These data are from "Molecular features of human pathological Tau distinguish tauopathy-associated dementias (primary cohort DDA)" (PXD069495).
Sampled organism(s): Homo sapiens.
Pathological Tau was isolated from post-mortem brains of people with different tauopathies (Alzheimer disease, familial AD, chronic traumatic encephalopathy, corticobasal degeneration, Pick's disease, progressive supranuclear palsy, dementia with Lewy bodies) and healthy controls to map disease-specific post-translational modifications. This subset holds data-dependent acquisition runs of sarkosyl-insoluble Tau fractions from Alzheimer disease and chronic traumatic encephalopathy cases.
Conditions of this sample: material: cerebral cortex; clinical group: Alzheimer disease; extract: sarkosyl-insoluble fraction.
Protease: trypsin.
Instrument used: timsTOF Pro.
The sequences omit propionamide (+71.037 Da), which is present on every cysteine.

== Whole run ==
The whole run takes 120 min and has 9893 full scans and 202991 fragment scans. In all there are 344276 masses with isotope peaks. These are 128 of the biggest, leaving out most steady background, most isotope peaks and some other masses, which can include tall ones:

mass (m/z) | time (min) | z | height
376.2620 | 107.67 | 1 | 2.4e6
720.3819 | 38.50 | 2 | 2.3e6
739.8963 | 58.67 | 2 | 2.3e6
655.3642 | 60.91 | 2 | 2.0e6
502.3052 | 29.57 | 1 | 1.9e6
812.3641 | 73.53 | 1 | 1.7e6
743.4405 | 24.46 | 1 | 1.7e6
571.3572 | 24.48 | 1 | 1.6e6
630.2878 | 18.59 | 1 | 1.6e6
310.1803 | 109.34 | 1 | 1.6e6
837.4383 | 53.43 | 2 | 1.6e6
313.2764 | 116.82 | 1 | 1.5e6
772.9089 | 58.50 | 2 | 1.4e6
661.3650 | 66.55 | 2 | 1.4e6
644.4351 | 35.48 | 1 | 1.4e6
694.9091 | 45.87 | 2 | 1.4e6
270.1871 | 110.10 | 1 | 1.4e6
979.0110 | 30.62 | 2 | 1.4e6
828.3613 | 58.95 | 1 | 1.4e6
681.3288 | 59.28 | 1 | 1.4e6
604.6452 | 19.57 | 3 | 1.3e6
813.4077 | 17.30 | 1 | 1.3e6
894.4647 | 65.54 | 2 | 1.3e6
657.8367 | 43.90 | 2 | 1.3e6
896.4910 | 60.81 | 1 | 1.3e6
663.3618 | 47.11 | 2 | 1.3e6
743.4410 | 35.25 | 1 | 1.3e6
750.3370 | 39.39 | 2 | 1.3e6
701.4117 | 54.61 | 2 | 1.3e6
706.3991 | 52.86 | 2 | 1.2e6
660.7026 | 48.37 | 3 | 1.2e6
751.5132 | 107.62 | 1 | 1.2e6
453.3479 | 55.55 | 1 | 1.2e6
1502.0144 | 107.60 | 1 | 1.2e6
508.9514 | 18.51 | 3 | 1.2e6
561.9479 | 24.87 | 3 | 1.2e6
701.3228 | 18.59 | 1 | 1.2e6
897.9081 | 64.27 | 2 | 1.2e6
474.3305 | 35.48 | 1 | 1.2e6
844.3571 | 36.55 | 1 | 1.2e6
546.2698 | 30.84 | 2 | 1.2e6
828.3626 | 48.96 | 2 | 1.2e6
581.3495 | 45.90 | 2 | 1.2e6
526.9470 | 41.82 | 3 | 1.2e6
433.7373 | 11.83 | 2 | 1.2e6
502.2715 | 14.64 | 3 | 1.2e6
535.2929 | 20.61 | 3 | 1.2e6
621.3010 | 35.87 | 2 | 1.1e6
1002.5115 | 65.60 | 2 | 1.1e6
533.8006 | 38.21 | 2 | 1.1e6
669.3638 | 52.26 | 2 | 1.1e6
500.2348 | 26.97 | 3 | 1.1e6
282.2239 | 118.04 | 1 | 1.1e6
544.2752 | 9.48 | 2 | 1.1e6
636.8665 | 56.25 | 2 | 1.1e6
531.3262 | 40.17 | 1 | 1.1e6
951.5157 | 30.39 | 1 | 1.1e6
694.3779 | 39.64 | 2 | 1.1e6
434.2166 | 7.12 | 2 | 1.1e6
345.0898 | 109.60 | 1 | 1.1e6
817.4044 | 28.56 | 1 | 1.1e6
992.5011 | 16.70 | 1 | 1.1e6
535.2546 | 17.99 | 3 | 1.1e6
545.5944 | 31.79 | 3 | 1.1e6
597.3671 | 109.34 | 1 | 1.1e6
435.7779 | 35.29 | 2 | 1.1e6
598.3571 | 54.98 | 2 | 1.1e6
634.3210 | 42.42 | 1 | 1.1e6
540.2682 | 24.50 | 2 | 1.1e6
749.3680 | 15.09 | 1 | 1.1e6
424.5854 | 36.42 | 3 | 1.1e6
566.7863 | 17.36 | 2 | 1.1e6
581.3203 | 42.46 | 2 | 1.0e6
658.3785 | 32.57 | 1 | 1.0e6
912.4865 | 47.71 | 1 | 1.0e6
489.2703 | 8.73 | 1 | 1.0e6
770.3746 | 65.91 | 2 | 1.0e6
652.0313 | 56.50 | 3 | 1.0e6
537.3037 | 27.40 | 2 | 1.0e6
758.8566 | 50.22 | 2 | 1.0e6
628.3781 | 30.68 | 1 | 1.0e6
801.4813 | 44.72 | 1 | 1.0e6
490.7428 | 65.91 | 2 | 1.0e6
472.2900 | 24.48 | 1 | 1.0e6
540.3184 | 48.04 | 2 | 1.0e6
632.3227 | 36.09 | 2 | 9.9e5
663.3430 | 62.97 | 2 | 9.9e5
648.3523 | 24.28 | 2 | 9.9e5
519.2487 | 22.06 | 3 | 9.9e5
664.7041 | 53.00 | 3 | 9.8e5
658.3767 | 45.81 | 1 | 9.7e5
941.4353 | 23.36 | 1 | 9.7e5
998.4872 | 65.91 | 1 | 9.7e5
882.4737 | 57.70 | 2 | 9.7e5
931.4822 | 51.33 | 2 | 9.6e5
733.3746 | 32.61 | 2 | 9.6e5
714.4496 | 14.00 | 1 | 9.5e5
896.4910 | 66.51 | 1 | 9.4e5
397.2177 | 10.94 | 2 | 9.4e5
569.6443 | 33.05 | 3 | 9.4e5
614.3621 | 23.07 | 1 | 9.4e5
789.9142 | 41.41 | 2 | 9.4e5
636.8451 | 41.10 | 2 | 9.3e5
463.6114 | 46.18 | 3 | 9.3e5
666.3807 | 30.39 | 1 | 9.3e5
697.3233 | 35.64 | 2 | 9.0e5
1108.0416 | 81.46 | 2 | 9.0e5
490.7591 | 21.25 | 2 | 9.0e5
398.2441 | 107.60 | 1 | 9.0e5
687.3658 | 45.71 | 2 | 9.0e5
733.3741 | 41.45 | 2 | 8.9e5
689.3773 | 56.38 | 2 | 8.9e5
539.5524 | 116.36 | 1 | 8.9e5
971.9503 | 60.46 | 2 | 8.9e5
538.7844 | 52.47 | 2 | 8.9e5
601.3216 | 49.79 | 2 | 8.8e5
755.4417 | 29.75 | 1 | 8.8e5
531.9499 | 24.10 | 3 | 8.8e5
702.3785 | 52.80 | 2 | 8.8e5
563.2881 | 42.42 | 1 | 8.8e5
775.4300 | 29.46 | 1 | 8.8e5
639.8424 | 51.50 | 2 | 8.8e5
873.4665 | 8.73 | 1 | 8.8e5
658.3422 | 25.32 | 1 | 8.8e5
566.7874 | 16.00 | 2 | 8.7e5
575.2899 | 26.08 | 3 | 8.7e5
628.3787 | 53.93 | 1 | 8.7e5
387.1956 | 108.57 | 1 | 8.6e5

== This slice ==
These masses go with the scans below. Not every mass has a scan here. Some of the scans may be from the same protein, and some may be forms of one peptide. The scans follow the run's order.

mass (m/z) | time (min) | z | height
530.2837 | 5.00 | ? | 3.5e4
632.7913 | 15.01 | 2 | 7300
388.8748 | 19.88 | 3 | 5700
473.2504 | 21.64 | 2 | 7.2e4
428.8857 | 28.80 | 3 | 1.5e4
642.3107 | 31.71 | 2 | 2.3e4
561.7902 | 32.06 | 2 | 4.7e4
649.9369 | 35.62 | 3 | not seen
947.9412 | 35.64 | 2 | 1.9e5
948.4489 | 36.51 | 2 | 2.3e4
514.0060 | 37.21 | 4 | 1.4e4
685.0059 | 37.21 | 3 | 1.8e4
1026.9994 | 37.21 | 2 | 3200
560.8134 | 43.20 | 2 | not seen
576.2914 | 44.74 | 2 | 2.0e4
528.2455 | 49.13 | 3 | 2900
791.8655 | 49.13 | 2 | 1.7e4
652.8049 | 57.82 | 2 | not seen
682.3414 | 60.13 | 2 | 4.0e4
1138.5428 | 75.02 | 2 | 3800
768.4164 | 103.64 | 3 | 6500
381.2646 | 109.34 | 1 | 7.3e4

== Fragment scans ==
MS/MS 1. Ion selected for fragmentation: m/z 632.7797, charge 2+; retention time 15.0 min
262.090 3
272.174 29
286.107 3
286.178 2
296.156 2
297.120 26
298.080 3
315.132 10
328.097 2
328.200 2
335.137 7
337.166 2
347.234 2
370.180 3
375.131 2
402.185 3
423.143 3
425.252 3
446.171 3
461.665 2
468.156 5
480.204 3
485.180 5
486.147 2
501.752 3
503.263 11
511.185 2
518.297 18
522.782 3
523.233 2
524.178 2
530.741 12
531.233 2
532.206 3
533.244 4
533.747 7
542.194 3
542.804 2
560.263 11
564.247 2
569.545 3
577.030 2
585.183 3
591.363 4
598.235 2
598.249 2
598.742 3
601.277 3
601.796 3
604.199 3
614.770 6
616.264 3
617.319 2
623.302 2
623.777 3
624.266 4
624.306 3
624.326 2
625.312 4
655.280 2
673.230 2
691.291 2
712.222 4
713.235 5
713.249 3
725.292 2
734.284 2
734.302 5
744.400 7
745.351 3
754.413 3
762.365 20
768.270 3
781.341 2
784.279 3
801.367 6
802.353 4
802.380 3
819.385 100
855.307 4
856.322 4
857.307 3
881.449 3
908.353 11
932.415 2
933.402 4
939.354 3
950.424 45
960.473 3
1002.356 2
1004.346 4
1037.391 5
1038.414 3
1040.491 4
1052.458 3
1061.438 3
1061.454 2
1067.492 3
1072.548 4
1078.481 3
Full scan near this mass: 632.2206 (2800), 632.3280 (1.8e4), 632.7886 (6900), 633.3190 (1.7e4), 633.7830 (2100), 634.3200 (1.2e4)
Fragment assignments: 347.234 is y3 | 518.297 is y5 | 762.365 is y7 | 819.385 is y8 | 950.424 is y9 | 1078.481 is y10 | 315.132 is b3 | 446.171 is b4 | 745.351 is y7-NH3 | 801.367 is y8-H2O | 802.353 is y8-NH3 | 932.415 is y9-H2O | 933.402 is y9-NH3 | 1061.454 is y10-NH3 | 530.741 is y10-H2O++ | 531.233 is y10-NH3++ | 297.120 is b3-H2O | 485.180 is b5-H2O | 623.777 is precursor-H2O++ | 624.266 is precursor-NH3++
Proposed peptide: EGQMGEDGNSIK
Confidence in the match: 0.99

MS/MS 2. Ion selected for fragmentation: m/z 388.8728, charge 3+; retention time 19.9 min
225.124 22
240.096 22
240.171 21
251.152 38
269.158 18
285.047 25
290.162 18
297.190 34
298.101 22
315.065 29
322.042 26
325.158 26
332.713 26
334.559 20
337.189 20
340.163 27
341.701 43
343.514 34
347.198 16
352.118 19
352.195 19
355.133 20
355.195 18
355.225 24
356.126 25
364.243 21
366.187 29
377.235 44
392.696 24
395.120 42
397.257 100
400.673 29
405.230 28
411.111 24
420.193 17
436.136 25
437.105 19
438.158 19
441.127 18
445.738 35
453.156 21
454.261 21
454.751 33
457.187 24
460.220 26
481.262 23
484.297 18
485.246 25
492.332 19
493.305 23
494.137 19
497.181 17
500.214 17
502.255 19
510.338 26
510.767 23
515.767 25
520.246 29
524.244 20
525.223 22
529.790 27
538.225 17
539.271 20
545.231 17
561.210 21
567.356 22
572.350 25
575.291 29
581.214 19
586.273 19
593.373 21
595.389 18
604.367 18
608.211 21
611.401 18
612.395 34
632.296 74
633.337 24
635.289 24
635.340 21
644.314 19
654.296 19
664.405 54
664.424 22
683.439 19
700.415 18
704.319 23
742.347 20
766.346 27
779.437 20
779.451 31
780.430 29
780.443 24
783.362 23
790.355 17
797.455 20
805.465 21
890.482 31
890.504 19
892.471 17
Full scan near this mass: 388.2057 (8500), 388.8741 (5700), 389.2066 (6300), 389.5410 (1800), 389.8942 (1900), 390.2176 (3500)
Fragment assignments: 397.257 is y3 | 510.338 is y4 | 593.373 is y5 | 297.190 is y5++ | 664.405 is y6 | 332.713 is y6++ | 779.437 is y7 | 454.261 is y8++ | 493.305 is y4-NH3 | 890.482 is y8-NH3 | 445.738 is y8-NH3++ | 240.096 is b3-H2O
Proposed peptide: AGEQDAT[-18.0106]IHLK
Confidence in the match: 0.90

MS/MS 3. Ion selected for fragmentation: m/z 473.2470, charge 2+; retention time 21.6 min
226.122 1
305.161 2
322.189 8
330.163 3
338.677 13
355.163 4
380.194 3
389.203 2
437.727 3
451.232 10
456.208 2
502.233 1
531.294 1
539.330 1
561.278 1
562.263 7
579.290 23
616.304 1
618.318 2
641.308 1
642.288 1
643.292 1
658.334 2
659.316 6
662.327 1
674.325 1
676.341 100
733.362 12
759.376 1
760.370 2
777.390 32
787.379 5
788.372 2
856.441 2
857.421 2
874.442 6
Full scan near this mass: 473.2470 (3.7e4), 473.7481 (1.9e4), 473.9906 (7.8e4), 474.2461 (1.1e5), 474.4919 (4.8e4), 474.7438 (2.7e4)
Fragment assignments: 322.189 is y2 | 451.232 is y3 | 579.290 is y4 | 676.341 is y5 | 338.677 is y5++ | 777.390 is y6 | 389.203 is y6++ | 874.442 is y7 | 437.727 is y7++ | 305.161 is y2-NH3 | 561.278 is y4-H2O | 562.263 is y4-NH3 | 658.334 is y5-H2O | 659.316 is y5-NH3 | 330.163 is y5-NH3++ | 759.376 is y6-H2O | 760.370 is y6-NH3 | 380.194 is y6-H2O++ | 856.441 is y7-H2O | 857.421 is y7-NH3 | 226.122 is internal PQ | 355.163 is internal PQE | 456.208 is internal TPQE | 502.233 is internal PQEF
Proposed peptide: APTPQEFR
Confidence in the match: 0.99

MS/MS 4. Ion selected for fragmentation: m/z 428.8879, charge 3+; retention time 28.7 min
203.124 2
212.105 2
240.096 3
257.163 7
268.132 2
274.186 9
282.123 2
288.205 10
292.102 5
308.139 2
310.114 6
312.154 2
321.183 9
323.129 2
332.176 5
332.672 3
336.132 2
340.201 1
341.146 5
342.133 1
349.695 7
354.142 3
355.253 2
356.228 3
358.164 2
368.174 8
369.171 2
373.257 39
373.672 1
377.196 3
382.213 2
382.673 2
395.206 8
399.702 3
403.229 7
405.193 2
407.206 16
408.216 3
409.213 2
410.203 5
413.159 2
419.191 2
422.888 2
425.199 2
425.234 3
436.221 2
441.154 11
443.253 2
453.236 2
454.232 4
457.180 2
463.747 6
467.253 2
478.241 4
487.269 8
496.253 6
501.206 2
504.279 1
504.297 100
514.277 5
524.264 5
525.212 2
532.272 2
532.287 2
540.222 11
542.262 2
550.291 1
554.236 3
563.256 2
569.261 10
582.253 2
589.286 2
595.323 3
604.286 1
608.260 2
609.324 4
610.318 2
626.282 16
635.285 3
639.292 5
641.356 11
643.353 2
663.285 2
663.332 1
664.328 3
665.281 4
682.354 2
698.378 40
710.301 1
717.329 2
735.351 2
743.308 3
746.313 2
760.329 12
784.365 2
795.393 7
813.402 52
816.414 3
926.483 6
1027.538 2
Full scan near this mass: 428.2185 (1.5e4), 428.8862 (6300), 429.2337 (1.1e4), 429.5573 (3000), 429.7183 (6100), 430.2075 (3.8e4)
Fragment assignments: 274.186 is y2 | 373.257 is y3 | 504.297 is y4 | 641.356 is y5 | 321.183 is y5++ | 698.378 is y6 | 349.695 is y6++ | 813.402 is y7 | 407.206 is y7++ | 926.483 is y8 | 463.747 is y8++ | 1027.538 is y9 | 514.277 is y9++ | 257.163 is y2-NH3 | 356.228 is y3-NH3 | 487.269 is y4-NH3 | 795.393 is y7-H2O | 240.096 is b2-H2O | 341.146 is b3-H2O | 342.133 is b3-NH3 | 454.232 is b4-H2O | 569.261 is b5-H2O | 626.282 is b6-H2O | 422.888 is precursor-H2O+++ | 310.114 is internal DGH | 368.174 is internal HMV | 425.199 is internal GHMV | 441.154 is internal DGHM
Proposed peptide: QETLDGHMVVR
Confidence in the match: 0.99

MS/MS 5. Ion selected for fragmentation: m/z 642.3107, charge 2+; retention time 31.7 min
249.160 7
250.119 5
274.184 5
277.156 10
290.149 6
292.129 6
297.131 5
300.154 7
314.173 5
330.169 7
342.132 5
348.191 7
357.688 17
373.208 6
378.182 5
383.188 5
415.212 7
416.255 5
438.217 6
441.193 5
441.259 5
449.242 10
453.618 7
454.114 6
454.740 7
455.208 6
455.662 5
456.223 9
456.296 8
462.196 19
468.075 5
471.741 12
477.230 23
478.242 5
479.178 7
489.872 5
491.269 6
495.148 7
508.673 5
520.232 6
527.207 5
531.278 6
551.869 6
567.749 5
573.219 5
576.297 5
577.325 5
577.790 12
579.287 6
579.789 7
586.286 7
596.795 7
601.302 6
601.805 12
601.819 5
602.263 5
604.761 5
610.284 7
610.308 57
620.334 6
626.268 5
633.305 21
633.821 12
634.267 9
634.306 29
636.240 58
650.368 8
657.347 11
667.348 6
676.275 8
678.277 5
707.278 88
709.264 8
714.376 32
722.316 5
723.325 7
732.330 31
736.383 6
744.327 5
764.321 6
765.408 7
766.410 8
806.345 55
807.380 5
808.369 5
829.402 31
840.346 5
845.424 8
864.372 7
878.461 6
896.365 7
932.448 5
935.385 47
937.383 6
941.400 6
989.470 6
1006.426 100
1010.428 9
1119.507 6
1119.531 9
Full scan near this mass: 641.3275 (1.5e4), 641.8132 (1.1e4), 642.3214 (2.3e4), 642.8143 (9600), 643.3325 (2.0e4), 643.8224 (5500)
Fragment assignments: 274.184 is y2 | 657.347 is y5 | 714.376 is y6 | 357.688 is y6++ | 829.402 is y7 | 471.741 is y8++ | 342.132 is b3 | 455.208 is b4 | 764.321 is b7 | 1010.428 is b9 | 456.296 is y4-CH4SO | 650.368 is y6-CH4SO | 577.790 is y10-H2O++ | 610.308 is precursor-CH4SO++ | 633.305 is precursor-H2O++
Proposed peptide: [-17.0265]-QETLDGHM[+15.9949]VVR
Confidence in the match: 0.90
Probable co-eluting peptide: YLAEVACGDDR [z=2] - 277.156 is b2 | 348.191 is b3 | 462.196 is y4 | 477.230 is b4 | 636.240 is y5 | 707.278 is y6 | 806.345 is y7 | 935.385 is y8 | 1006.426 is y9 | 1119.507 is y10

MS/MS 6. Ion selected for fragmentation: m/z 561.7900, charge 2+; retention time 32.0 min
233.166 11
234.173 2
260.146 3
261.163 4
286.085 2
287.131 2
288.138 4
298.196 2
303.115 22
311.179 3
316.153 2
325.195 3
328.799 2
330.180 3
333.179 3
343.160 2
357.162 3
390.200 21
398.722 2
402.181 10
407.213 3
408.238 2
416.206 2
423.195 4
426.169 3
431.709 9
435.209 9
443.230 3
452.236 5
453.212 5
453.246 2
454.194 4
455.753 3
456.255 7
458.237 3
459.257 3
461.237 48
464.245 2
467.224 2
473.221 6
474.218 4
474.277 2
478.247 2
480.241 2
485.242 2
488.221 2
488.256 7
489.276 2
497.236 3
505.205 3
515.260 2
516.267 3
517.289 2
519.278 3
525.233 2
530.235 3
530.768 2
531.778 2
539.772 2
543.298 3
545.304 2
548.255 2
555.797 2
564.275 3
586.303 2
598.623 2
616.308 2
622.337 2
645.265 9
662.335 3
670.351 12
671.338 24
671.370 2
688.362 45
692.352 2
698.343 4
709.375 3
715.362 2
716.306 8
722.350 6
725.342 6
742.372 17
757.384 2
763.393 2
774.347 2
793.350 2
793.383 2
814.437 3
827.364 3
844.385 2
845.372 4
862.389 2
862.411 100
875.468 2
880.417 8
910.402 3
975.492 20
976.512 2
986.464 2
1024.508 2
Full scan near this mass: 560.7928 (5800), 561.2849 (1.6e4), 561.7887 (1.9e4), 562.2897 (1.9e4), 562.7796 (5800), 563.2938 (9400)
Fragment assignments: 333.179 is y3 | 390.200 is y4 | 461.237 is y5 | 688.362 is y7 | 862.411 is y8 | 431.709 is y8++ | 975.492 is y9 | 488.256 is y9++ | 261.163 is b2 | 435.209 is b3 | 662.335 is b5 | 316.153 is y3-NH3 | 443.230 is y5-H2O | 670.351 is y7-H2O | 671.338 is y7-NH3 | 844.385 is y8-H2O | 845.372 is y8-NH3 | 423.195 is y8-NH3++ | 715.362 is b6-H2O | 233.166 is a2 | 407.213 is a3 | 288.138 is internal LC | 303.115 is internal CQ | 343.160 is internal VAGD | 402.181 is internal CQV | 473.221 is internal CQVA
Proposed peptide: FLCQVAGDAK
Confidence in the match: 0.99

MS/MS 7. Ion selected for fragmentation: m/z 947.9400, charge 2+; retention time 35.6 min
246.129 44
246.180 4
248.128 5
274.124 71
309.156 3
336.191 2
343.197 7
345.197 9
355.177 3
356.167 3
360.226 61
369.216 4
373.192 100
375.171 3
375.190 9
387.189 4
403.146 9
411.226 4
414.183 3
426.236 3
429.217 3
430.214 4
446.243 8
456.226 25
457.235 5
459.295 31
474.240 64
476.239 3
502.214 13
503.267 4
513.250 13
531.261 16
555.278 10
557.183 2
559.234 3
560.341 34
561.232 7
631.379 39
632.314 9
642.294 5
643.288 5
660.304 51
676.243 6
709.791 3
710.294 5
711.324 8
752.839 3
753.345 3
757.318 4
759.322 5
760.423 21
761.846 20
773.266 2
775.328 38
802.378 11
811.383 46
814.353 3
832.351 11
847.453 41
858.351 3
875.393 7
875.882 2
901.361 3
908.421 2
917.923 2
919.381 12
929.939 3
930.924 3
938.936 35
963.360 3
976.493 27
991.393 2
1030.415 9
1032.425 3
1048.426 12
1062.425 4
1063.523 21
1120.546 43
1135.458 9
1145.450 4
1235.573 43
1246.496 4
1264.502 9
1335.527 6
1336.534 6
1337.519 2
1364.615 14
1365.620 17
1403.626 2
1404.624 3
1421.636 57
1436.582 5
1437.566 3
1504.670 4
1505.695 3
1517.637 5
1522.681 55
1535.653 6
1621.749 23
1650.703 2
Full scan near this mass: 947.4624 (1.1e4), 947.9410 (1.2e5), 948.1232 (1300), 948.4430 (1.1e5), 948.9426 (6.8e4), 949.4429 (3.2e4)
Fragment assignments: 246.180 is y2 | 360.226 is y3 | 459.295 is y4 | 560.341 is y5 | 631.379 is y6 | 760.423 is y7 | 847.453 is y8 | 976.493 is y9 | 1063.523 is y10 | 1120.546 is y11 | 1235.573 is y12 | 1364.615 is y13 | 1421.636 is y14 | 711.324 is y14++ | 1522.681 is y15 | 761.846 is y15++ | 1621.749 is y16 | 811.383 is y16++ | 274.124 is b2 | 373.192 is b3 | 474.240 is b4 | 531.261 is b5 | 660.304 is b6 | 775.328 is b7 | 832.351 is b8 | 919.381 is b9 | 1048.426 is b10 | 1135.458 is b11 | 1264.502 is b12 | 1335.527 is b13 | 1436.582 is b14 | 1535.653 is b15 | 343.197 is y3-NH3 | 1403.626 is y14-H2O | 1404.624 is y14-NH3 | 1504.670 is y15-H2O | 752.839 is y15-H2O++ | 753.345 is y15-NH3++ | 802.378 is y16-H2O++ | 355.177 is b3-H2O | 456.226 is b4-H2O | 513.250 is b5-H2O | 642.294 is b6-H2O | 757.318 is b7-H2O | 901.361 is b9-H2O | 1030.415 is b10-H2O | 1246.496 is b12-H2O | 1517.637 is b15-H2O | 246.129 is a2 | 345.197 is a3 | 446.243 is a4 | 503.267 is a5 | 938.936 is precursor-H2O++ | 387.189 is internal VTGE | 403.146 is internal TGED | 1336.534 is b13 iso1 | 1365.620 is y13 iso1
Proposed peptide: CVVTGEDGSESEATVNVK
Confidence in the match: 0.99

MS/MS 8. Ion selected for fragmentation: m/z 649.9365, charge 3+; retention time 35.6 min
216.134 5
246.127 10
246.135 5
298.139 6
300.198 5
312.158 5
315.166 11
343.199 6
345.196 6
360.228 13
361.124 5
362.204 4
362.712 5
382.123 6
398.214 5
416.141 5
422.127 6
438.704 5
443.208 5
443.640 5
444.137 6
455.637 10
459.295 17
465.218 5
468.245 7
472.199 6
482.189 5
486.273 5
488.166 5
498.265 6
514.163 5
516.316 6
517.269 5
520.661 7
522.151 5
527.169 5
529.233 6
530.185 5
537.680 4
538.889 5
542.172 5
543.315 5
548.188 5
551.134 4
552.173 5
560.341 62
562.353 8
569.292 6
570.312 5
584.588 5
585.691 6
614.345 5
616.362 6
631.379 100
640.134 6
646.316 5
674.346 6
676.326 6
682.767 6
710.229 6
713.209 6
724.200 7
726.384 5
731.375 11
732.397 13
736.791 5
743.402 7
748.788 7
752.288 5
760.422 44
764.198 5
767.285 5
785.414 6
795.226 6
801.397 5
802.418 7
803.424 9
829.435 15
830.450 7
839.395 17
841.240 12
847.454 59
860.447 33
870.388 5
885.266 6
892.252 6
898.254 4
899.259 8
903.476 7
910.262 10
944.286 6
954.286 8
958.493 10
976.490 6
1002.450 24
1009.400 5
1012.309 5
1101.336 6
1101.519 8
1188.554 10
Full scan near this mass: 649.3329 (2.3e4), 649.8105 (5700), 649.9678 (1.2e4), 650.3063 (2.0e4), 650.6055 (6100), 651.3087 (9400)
Against scan 7, this peptide measures about 52.92 Da heavier. Recurring here: that scan's y3, y4, y5, y6, y7, y8 and y9. Shifted by that mass: that scan's b6 to 713.209, b8 to 885.266, b10 to 1101.336.
Fragment assignments: 360.228 is y3 | 459.295 is y4 | 560.341 is y5 | 631.379 is y6 | 760.422 is y7 | 847.454 is y8 | 976.490 is y9 | 713.209 is b6 | 885.266 is b8 | 1101.336 is b10 | 343.199 is y3-NH3 | 543.315 is y5-NH3 | 614.345 is y6-NH3 | 743.402 is y7-NH3 | 829.435 is y8-H2O | 958.493 is y9-H2O | 954.286 is b9-H2O | 246.127 is a2 | 345.196 is a3 | 315.166 is internal TVN
Proposed peptide: CVVTGEDGSESEATVNVK and an iron(III) ion in place of three protons (+52.911 Da), position not fixed by the fragments
Confidence in the match: 0.90

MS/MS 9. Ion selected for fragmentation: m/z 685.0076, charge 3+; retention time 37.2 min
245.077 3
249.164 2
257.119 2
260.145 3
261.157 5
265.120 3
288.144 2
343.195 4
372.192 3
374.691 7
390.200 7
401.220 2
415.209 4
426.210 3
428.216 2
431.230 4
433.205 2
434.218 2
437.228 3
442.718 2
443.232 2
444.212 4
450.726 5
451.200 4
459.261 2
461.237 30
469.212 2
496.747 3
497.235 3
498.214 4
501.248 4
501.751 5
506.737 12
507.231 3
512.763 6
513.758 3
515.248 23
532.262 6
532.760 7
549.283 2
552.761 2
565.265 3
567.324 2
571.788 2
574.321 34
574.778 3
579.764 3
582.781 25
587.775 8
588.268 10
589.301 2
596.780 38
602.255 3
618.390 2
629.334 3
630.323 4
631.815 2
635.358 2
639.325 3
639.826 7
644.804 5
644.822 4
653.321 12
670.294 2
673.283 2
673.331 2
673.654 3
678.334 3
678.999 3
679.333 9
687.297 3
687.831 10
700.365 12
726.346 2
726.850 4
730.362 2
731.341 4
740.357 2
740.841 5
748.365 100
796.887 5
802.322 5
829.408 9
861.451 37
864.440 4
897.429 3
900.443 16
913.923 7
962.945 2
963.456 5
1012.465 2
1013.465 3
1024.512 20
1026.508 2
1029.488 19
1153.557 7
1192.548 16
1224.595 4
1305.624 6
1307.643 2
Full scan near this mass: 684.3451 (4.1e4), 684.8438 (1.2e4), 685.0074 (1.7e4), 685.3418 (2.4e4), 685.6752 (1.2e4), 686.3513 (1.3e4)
Fragment assignments: 261.157 is y2 | 390.200 is y3 | 461.237 is y4 | 574.321 is y5 | 748.365 is y6 | 374.691 is y6++ | 861.451 is y7 | 431.230 is y7++ | 1024.512 is y8 | 512.763 is y8++ | 1153.557 is y9 | 1224.595 is y10 | 962.945 is y16++ | 343.195 is b3 | 700.365 is b6 | 829.408 is b7 | 415.209 is b7++ | 900.443 is b8 | 450.726 is b8++ | 1029.488 is b9 | 515.248 is b9++ | 1192.548 is b10 | 596.780 is b10++ | 1305.624 is b11 | 653.321 is b11++ | 796.887 is b13++ | 372.192 is y3-H2O | 444.212 is y4-NH3 | 730.362 is y6-H2O | 731.341 is y6-NH3 | 567.324 is b5-H2O | 1012.465 is b9-NH3 | 506.737 is b9-NH3++ | 587.775 is b10-H2O++ | 588.268 is b10-NH3++ | 644.804 is b11-NH3++ | 678.999 is precursor-H2O+++ | 679.333 is precursor-NH3+++ | 245.077 is internal DE | 401.220 is internal ICI | 428.216 is internal IAEN | 451.200 is internal YIC
Proposed peptide: KVDKNDEAEYICIAENK
Confidence in the match: 0.99

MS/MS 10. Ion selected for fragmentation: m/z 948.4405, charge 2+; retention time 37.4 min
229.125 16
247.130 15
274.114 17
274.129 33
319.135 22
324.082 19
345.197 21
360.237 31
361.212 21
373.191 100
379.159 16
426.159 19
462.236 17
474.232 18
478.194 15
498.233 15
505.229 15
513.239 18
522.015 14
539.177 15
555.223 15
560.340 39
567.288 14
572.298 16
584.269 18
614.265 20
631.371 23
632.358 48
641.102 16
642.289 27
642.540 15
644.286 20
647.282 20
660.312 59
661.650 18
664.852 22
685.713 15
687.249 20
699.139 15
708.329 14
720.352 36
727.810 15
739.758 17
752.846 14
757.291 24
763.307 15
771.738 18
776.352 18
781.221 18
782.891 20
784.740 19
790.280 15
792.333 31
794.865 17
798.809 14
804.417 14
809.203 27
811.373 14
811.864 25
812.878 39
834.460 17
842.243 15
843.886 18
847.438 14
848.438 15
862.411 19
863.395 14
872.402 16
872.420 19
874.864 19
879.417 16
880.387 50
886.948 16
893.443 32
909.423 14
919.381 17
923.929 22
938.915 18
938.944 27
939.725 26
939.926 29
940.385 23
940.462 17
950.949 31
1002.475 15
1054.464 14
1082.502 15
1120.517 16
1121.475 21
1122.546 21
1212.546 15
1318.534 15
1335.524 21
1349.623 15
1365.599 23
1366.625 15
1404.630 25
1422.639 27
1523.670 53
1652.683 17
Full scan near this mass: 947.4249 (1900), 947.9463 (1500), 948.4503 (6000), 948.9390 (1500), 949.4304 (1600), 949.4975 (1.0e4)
Compared with scan 7, this peptide measures about 1.00 Da heavier. Shared peaks include scan 7's b3, b4, b6, b9 and b13. Moved by the same mass: scan 7's y8 to 848.438, y13 to 1365.599, y14 to 1422.639, y15 to 1523.670.
Fragment assignments: 361.212 is y3 | 632.358 is y6 | 848.438 is y8 | 1365.599 is y13 | 1422.639 is y14 | 1523.670 is y15 | 811.864 is y16++ | 373.191 is b3 | 474.232 is b4 | 660.312 is b6 | 919.381 is b9 | 1335.524 is b13 | 1404.630 is y14-H2O | 513.239 is b5-H2O | 642.289 is b6-H2O | 345.197 is a3 | 939.926 is precursor-NH3++
Proposed peptide: CVVTGEDGSESEATVN[+0.9840]VK
Confidence in the match: 0.70

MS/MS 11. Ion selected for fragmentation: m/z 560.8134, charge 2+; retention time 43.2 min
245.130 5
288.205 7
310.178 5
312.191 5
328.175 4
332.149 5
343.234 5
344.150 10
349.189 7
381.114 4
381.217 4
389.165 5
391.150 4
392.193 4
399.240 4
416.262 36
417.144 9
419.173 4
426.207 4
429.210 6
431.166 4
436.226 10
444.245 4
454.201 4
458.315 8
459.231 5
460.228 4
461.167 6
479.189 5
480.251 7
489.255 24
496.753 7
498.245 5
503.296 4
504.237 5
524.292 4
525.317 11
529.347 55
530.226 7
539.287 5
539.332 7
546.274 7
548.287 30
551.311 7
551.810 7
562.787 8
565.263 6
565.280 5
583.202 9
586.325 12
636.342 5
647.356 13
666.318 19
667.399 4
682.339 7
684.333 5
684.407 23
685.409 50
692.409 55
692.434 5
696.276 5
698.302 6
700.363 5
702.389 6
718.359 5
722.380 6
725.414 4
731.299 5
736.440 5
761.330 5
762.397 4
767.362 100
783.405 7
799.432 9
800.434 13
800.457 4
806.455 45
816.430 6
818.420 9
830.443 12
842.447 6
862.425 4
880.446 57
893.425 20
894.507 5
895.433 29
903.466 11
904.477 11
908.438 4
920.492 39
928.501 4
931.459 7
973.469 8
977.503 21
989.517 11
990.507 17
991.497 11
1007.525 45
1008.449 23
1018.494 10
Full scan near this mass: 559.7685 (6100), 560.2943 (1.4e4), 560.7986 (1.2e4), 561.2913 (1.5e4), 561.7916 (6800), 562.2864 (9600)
Fragment assignments: 288.205 is y2 | 416.262 is y3 | 529.347 is y4 | 692.409 is y5 | 806.455 is y6 | 920.492 is y7 | 1007.525 is y8 | 429.210 is b4 | 399.240 is y3-NH3 | 903.466 is y7-NH3 | 989.517 is y8-H2O | 990.507 is y8-NH3 | 551.810 is precursor-H2O++ | 479.189 is internal SNNY | 904.477 is y7-NH3 iso1
Proposed peptide: LSNNYLQIR
Confidence in the match: 0.99

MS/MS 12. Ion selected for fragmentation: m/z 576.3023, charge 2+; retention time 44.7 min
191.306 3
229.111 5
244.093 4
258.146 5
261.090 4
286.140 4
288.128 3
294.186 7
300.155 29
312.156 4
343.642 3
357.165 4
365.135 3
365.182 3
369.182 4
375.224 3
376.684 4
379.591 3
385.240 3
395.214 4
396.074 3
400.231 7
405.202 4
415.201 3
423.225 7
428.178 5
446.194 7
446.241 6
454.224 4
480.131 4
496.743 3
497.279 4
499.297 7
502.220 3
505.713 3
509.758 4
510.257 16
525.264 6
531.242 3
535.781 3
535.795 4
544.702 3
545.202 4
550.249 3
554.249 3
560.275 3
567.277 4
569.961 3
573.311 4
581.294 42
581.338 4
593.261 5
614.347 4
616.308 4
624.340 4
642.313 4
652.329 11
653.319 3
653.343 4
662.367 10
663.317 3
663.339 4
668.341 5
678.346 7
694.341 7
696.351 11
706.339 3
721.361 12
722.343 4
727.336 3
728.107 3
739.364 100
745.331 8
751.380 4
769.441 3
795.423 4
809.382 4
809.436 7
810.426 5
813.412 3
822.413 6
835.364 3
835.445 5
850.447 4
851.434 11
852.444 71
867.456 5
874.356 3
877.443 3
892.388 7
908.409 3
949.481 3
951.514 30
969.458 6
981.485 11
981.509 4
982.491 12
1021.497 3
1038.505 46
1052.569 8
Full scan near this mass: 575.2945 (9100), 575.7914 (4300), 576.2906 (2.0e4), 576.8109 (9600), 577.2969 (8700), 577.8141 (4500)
Fragment assignments: 294.186 is y2 | 423.225 is y3 | 510.257 is y4 | 581.294 is y5 | 652.329 is y6 | 739.364 is y7 | 852.444 is y8 | 981.485 is y9 | 1038.505 is y10 | 300.155 is b3 | 721.361 is y7-H2O | 722.343 is y7-NH3 | 1021.497 is y10-NH3 | 624.340 is b7-H2O | 982.491 is y9 iso1
Proposed peptide: LGEISAASEFK
Confidence in the match: 0.99

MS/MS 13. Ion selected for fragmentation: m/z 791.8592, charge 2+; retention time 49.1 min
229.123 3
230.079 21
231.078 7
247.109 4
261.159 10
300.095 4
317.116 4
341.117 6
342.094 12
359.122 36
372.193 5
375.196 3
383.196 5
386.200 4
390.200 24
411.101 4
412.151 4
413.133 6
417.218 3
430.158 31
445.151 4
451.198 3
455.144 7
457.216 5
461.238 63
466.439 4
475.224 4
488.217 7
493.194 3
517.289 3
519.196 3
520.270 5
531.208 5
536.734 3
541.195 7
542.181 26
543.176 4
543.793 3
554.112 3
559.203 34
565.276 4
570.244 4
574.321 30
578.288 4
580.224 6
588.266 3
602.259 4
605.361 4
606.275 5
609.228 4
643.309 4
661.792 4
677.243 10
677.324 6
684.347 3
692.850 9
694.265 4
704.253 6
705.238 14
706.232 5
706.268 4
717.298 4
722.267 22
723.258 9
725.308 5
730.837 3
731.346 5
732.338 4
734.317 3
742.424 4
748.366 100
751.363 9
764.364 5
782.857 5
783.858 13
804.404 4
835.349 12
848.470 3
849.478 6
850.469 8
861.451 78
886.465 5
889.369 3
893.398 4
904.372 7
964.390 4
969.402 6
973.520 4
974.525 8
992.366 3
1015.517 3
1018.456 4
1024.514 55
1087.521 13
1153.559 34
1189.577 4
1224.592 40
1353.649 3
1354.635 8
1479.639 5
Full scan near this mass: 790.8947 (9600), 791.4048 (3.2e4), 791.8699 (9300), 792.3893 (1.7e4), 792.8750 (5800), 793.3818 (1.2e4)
Against scan 9, this peptide measures about 470.30 Da lighter. Recurring here: scan 9's y3, y4, y5, y6, y7, y8, y9 and y10. Shifted by that mass: scan 9's b9 to 559.203 (b5 here), b10 to 722.267 (b6 here).
Fragment assignments: 261.159 is y2 | 390.200 is y3 | 461.238 is y4 | 574.321 is y5 | 748.366 is y6 | 861.451 is y7 | 1024.514 is y8 | 1153.559 is y9 | 1224.592 is y10 | 1353.649 is y11 | 677.324 is y11++ | 230.079 is b2 | 359.122 is b3 | 430.158 is b4 | 559.203 is b5 | 722.267 is b6 | 835.349 is b7 | 372.193 is y3-H2O | 731.346 is y6-NH3 | 342.094 is b3-NH3 | 412.151 is b4-H2O | 413.133 is b4-NH3 | 541.195 is b5-H2O | 542.181 is b5-NH3 | 704.253 is b6-H2O | 705.238 is b6-NH3 | 992.366 is b8-NH3 | 531.208 is a5 | 782.857 is precursor-H2O++ | 488.217 is internal CIAE | 493.194 is internal EAEY
Proposed peptide: NDEAEYICIAENK
Confidence in the match: 0.99

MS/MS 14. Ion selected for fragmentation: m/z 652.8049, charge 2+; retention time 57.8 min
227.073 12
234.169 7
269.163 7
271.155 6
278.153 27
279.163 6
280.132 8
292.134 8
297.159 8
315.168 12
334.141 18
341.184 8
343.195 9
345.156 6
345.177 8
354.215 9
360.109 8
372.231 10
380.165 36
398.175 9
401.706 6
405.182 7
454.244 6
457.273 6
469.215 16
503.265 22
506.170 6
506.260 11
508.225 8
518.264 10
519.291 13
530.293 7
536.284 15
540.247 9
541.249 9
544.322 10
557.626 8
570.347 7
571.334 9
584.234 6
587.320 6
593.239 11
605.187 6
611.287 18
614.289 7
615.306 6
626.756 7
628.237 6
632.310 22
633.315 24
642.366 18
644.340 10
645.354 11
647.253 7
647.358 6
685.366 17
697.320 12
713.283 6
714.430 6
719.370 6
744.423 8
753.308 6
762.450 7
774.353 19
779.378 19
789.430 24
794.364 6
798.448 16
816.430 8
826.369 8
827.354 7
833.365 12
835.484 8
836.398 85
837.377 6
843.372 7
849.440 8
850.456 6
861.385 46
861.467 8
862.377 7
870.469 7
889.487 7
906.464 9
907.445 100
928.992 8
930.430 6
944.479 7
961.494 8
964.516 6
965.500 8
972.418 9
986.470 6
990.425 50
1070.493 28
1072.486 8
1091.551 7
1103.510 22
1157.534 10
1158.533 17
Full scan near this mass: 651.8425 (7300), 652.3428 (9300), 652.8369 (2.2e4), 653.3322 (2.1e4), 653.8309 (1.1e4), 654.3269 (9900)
Fragment assignments: 372.231 is y3 | 503.265 is y4 | 632.310 is y5 | 779.378 is y6 | 836.398 is y7 | 907.445 is y8 | 1070.493 is y9 | 1157.534 is y10 | 398.175 is b3 | 469.215 is b4 | 354.215 is y3-H2O | 614.289 is y5-H2O | 380.165 is b3-H2O | 508.225 is b5-H2O | 334.141 is internal GFE
Proposed peptide: FSYAGFEMQPK
Confidence in the match: 0.99

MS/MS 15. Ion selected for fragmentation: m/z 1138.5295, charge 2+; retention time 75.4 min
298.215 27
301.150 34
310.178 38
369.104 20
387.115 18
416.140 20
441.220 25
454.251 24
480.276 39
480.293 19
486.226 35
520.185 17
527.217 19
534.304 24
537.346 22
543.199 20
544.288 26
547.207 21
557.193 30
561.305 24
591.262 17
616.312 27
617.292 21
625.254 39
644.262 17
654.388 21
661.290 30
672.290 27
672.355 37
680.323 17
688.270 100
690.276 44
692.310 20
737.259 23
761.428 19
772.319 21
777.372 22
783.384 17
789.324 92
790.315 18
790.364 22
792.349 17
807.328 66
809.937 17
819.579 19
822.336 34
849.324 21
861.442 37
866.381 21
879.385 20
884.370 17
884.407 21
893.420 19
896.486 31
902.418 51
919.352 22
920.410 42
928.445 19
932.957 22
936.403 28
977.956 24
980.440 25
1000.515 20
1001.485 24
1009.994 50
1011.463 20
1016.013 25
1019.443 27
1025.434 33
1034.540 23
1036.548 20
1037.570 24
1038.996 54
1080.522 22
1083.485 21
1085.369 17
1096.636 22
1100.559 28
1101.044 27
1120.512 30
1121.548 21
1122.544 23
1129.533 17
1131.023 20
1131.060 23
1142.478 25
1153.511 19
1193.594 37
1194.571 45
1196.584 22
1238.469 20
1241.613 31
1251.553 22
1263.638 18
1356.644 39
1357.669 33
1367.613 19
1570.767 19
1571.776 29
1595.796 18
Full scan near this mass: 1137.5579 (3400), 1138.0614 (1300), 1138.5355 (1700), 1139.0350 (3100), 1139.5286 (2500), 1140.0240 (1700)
Fragment assignments: 310.178 is y2 | 480.276 is y4 | 1193.594 is y11 | 1356.644 is y12 | 1570.767 is y14 | 807.328 is b8 | 920.410 is b9 | 1083.485 is b10 | 777.372 is y14-NH3++ | 387.115 is b4-H2O | 688.270 is b7-H2O | 789.324 is b8-H2O | 902.418 is b9-H2O | 1251.553 is b12-NH3 | 1129.533 is precursor-H2O++ | 1571.776 is y14 iso1
Proposed peptide: DDSSSTLTIYNANIDDAGIYK
Confidence in the match: 0.75

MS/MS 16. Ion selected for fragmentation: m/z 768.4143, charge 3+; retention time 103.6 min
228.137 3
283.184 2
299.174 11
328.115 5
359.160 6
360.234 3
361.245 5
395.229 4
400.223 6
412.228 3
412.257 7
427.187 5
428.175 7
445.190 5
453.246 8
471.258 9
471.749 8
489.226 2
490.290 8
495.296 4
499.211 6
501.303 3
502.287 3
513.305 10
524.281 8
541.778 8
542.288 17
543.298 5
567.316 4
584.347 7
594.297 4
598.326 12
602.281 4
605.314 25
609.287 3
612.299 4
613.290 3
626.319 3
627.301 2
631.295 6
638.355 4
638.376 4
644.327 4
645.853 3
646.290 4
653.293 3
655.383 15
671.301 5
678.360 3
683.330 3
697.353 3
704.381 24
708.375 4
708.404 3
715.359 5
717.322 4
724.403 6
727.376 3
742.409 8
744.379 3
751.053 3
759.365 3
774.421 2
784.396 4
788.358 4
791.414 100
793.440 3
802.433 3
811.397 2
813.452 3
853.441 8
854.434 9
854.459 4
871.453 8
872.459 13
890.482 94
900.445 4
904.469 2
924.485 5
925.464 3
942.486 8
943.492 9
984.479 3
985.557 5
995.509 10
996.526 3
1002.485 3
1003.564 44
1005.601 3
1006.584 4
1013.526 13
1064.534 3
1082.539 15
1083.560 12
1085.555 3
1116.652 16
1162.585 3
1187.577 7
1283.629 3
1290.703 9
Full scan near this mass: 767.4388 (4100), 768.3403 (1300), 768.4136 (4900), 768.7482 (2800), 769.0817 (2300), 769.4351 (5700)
Fragment assignments: 361.245 is y3 | 490.290 is y4 | 605.314 is y5 | 704.381 is y6 | 791.414 is y7 | 890.482 is y8 | 1003.564 is y9 | 502.287 is y9++ | 1116.652 is y10 | 1290.703 is y11 | 645.853 is y11++ | 228.137 is b2 | 299.174 is b3 | 412.257 is b4 | 513.305 is b5 | 584.347 is b6 | 655.383 is b7 | 742.409 is b8 | 871.453 is b9 | 942.486 is b10 | 1013.526 is b11 | 1187.577 is b12 | 872.459 is y8-H2O | 985.557 is y9-H2O | 708.375 is y13-NH3++ | 395.229 is b4-NH3 | 495.296 is b5-H2O | 567.316 is b6-NH3 | 638.355 is b7-NH3 | 724.403 is b8-H2O | 853.441 is b9-H2O | 854.434 is b9-NH3 | 924.485 is b10-H2O | 925.464 is b10-NH3 | 995.509 is b11-H2O | 1283.629 is b13-NH3 | 445.190 is internal VDET | 943.492 is b10 iso1
Proposed peptide: INALTAASEAACLIVSVDETIK
Confidence in the match: 0.99

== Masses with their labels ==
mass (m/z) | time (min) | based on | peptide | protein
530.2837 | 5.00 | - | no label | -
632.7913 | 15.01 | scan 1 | EGQMGEDGNSIK | NCAM1
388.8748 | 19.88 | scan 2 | AGEQDAT[-18.0106]IHLK | NCAM1
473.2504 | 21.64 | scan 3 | APTPQEFR | NCAM1
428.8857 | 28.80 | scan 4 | QETLDGHMVVR | NCAM1
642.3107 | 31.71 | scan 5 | [-17.0265]-QETLDGHM[+15.9949]VVR | NCAM1
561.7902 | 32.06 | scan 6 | FLCQVAGDAK | NCAM1
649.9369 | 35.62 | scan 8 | CVVTGEDGSESEATVNVK with an iron(III) ion in place of three protons (+52.911 Da); the site is not settled | NCAM1
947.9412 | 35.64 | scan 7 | CVVTGEDGSESEATVNVK | NCAM1
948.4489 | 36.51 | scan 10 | CVVTGEDGSESEATVN[+0.9840]VK (uncertain) | NCAM1, if the peptide is right
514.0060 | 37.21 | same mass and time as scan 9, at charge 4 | KVDKNDEAEYICIAENK | NCAM1
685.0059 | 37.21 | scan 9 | KVDKNDEAEYICIAENK | NCAM1
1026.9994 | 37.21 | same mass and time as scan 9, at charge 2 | KVDKNDEAEYICIAENK | NCAM1
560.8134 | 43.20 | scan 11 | LSNNYLQIR | NCAM1
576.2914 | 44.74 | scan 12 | LGEISAASEFK | NCAM1
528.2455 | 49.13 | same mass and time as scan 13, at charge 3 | NDEAEYICIAENK | NCAM1
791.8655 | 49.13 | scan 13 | NDEAEYICIAENK | NCAM1
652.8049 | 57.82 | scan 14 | FSYAGFEMQPK | CCT7
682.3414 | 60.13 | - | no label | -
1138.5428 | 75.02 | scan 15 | DDSSSTLTIYNANIDDAGIYK (uncertain) | NCAM1, if the peptide is right
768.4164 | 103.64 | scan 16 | INALTAASEAACLIVSVDETIK | CCT7
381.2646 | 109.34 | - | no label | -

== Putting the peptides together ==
- Scans 1, 2, 3, 4, 5, 6, 7, 8, 9, 11, 12 and 13: 10 peptides of Neural cell adhesion molecule 1 (NCAM1, P13591). These scans cover residues 39-48, 96-113, 123-130, 169-177, 276-303, 362-372, 594-604 and 618-629 of its 858 residues. Scans 10 and 15 may belong here too.
- Scans 14 and 16: 2 peptides of T-complex protein 1 subunit eta (CCT7, Q99832). These scans cover residues 220-230 and 500-521 of its 543 residues.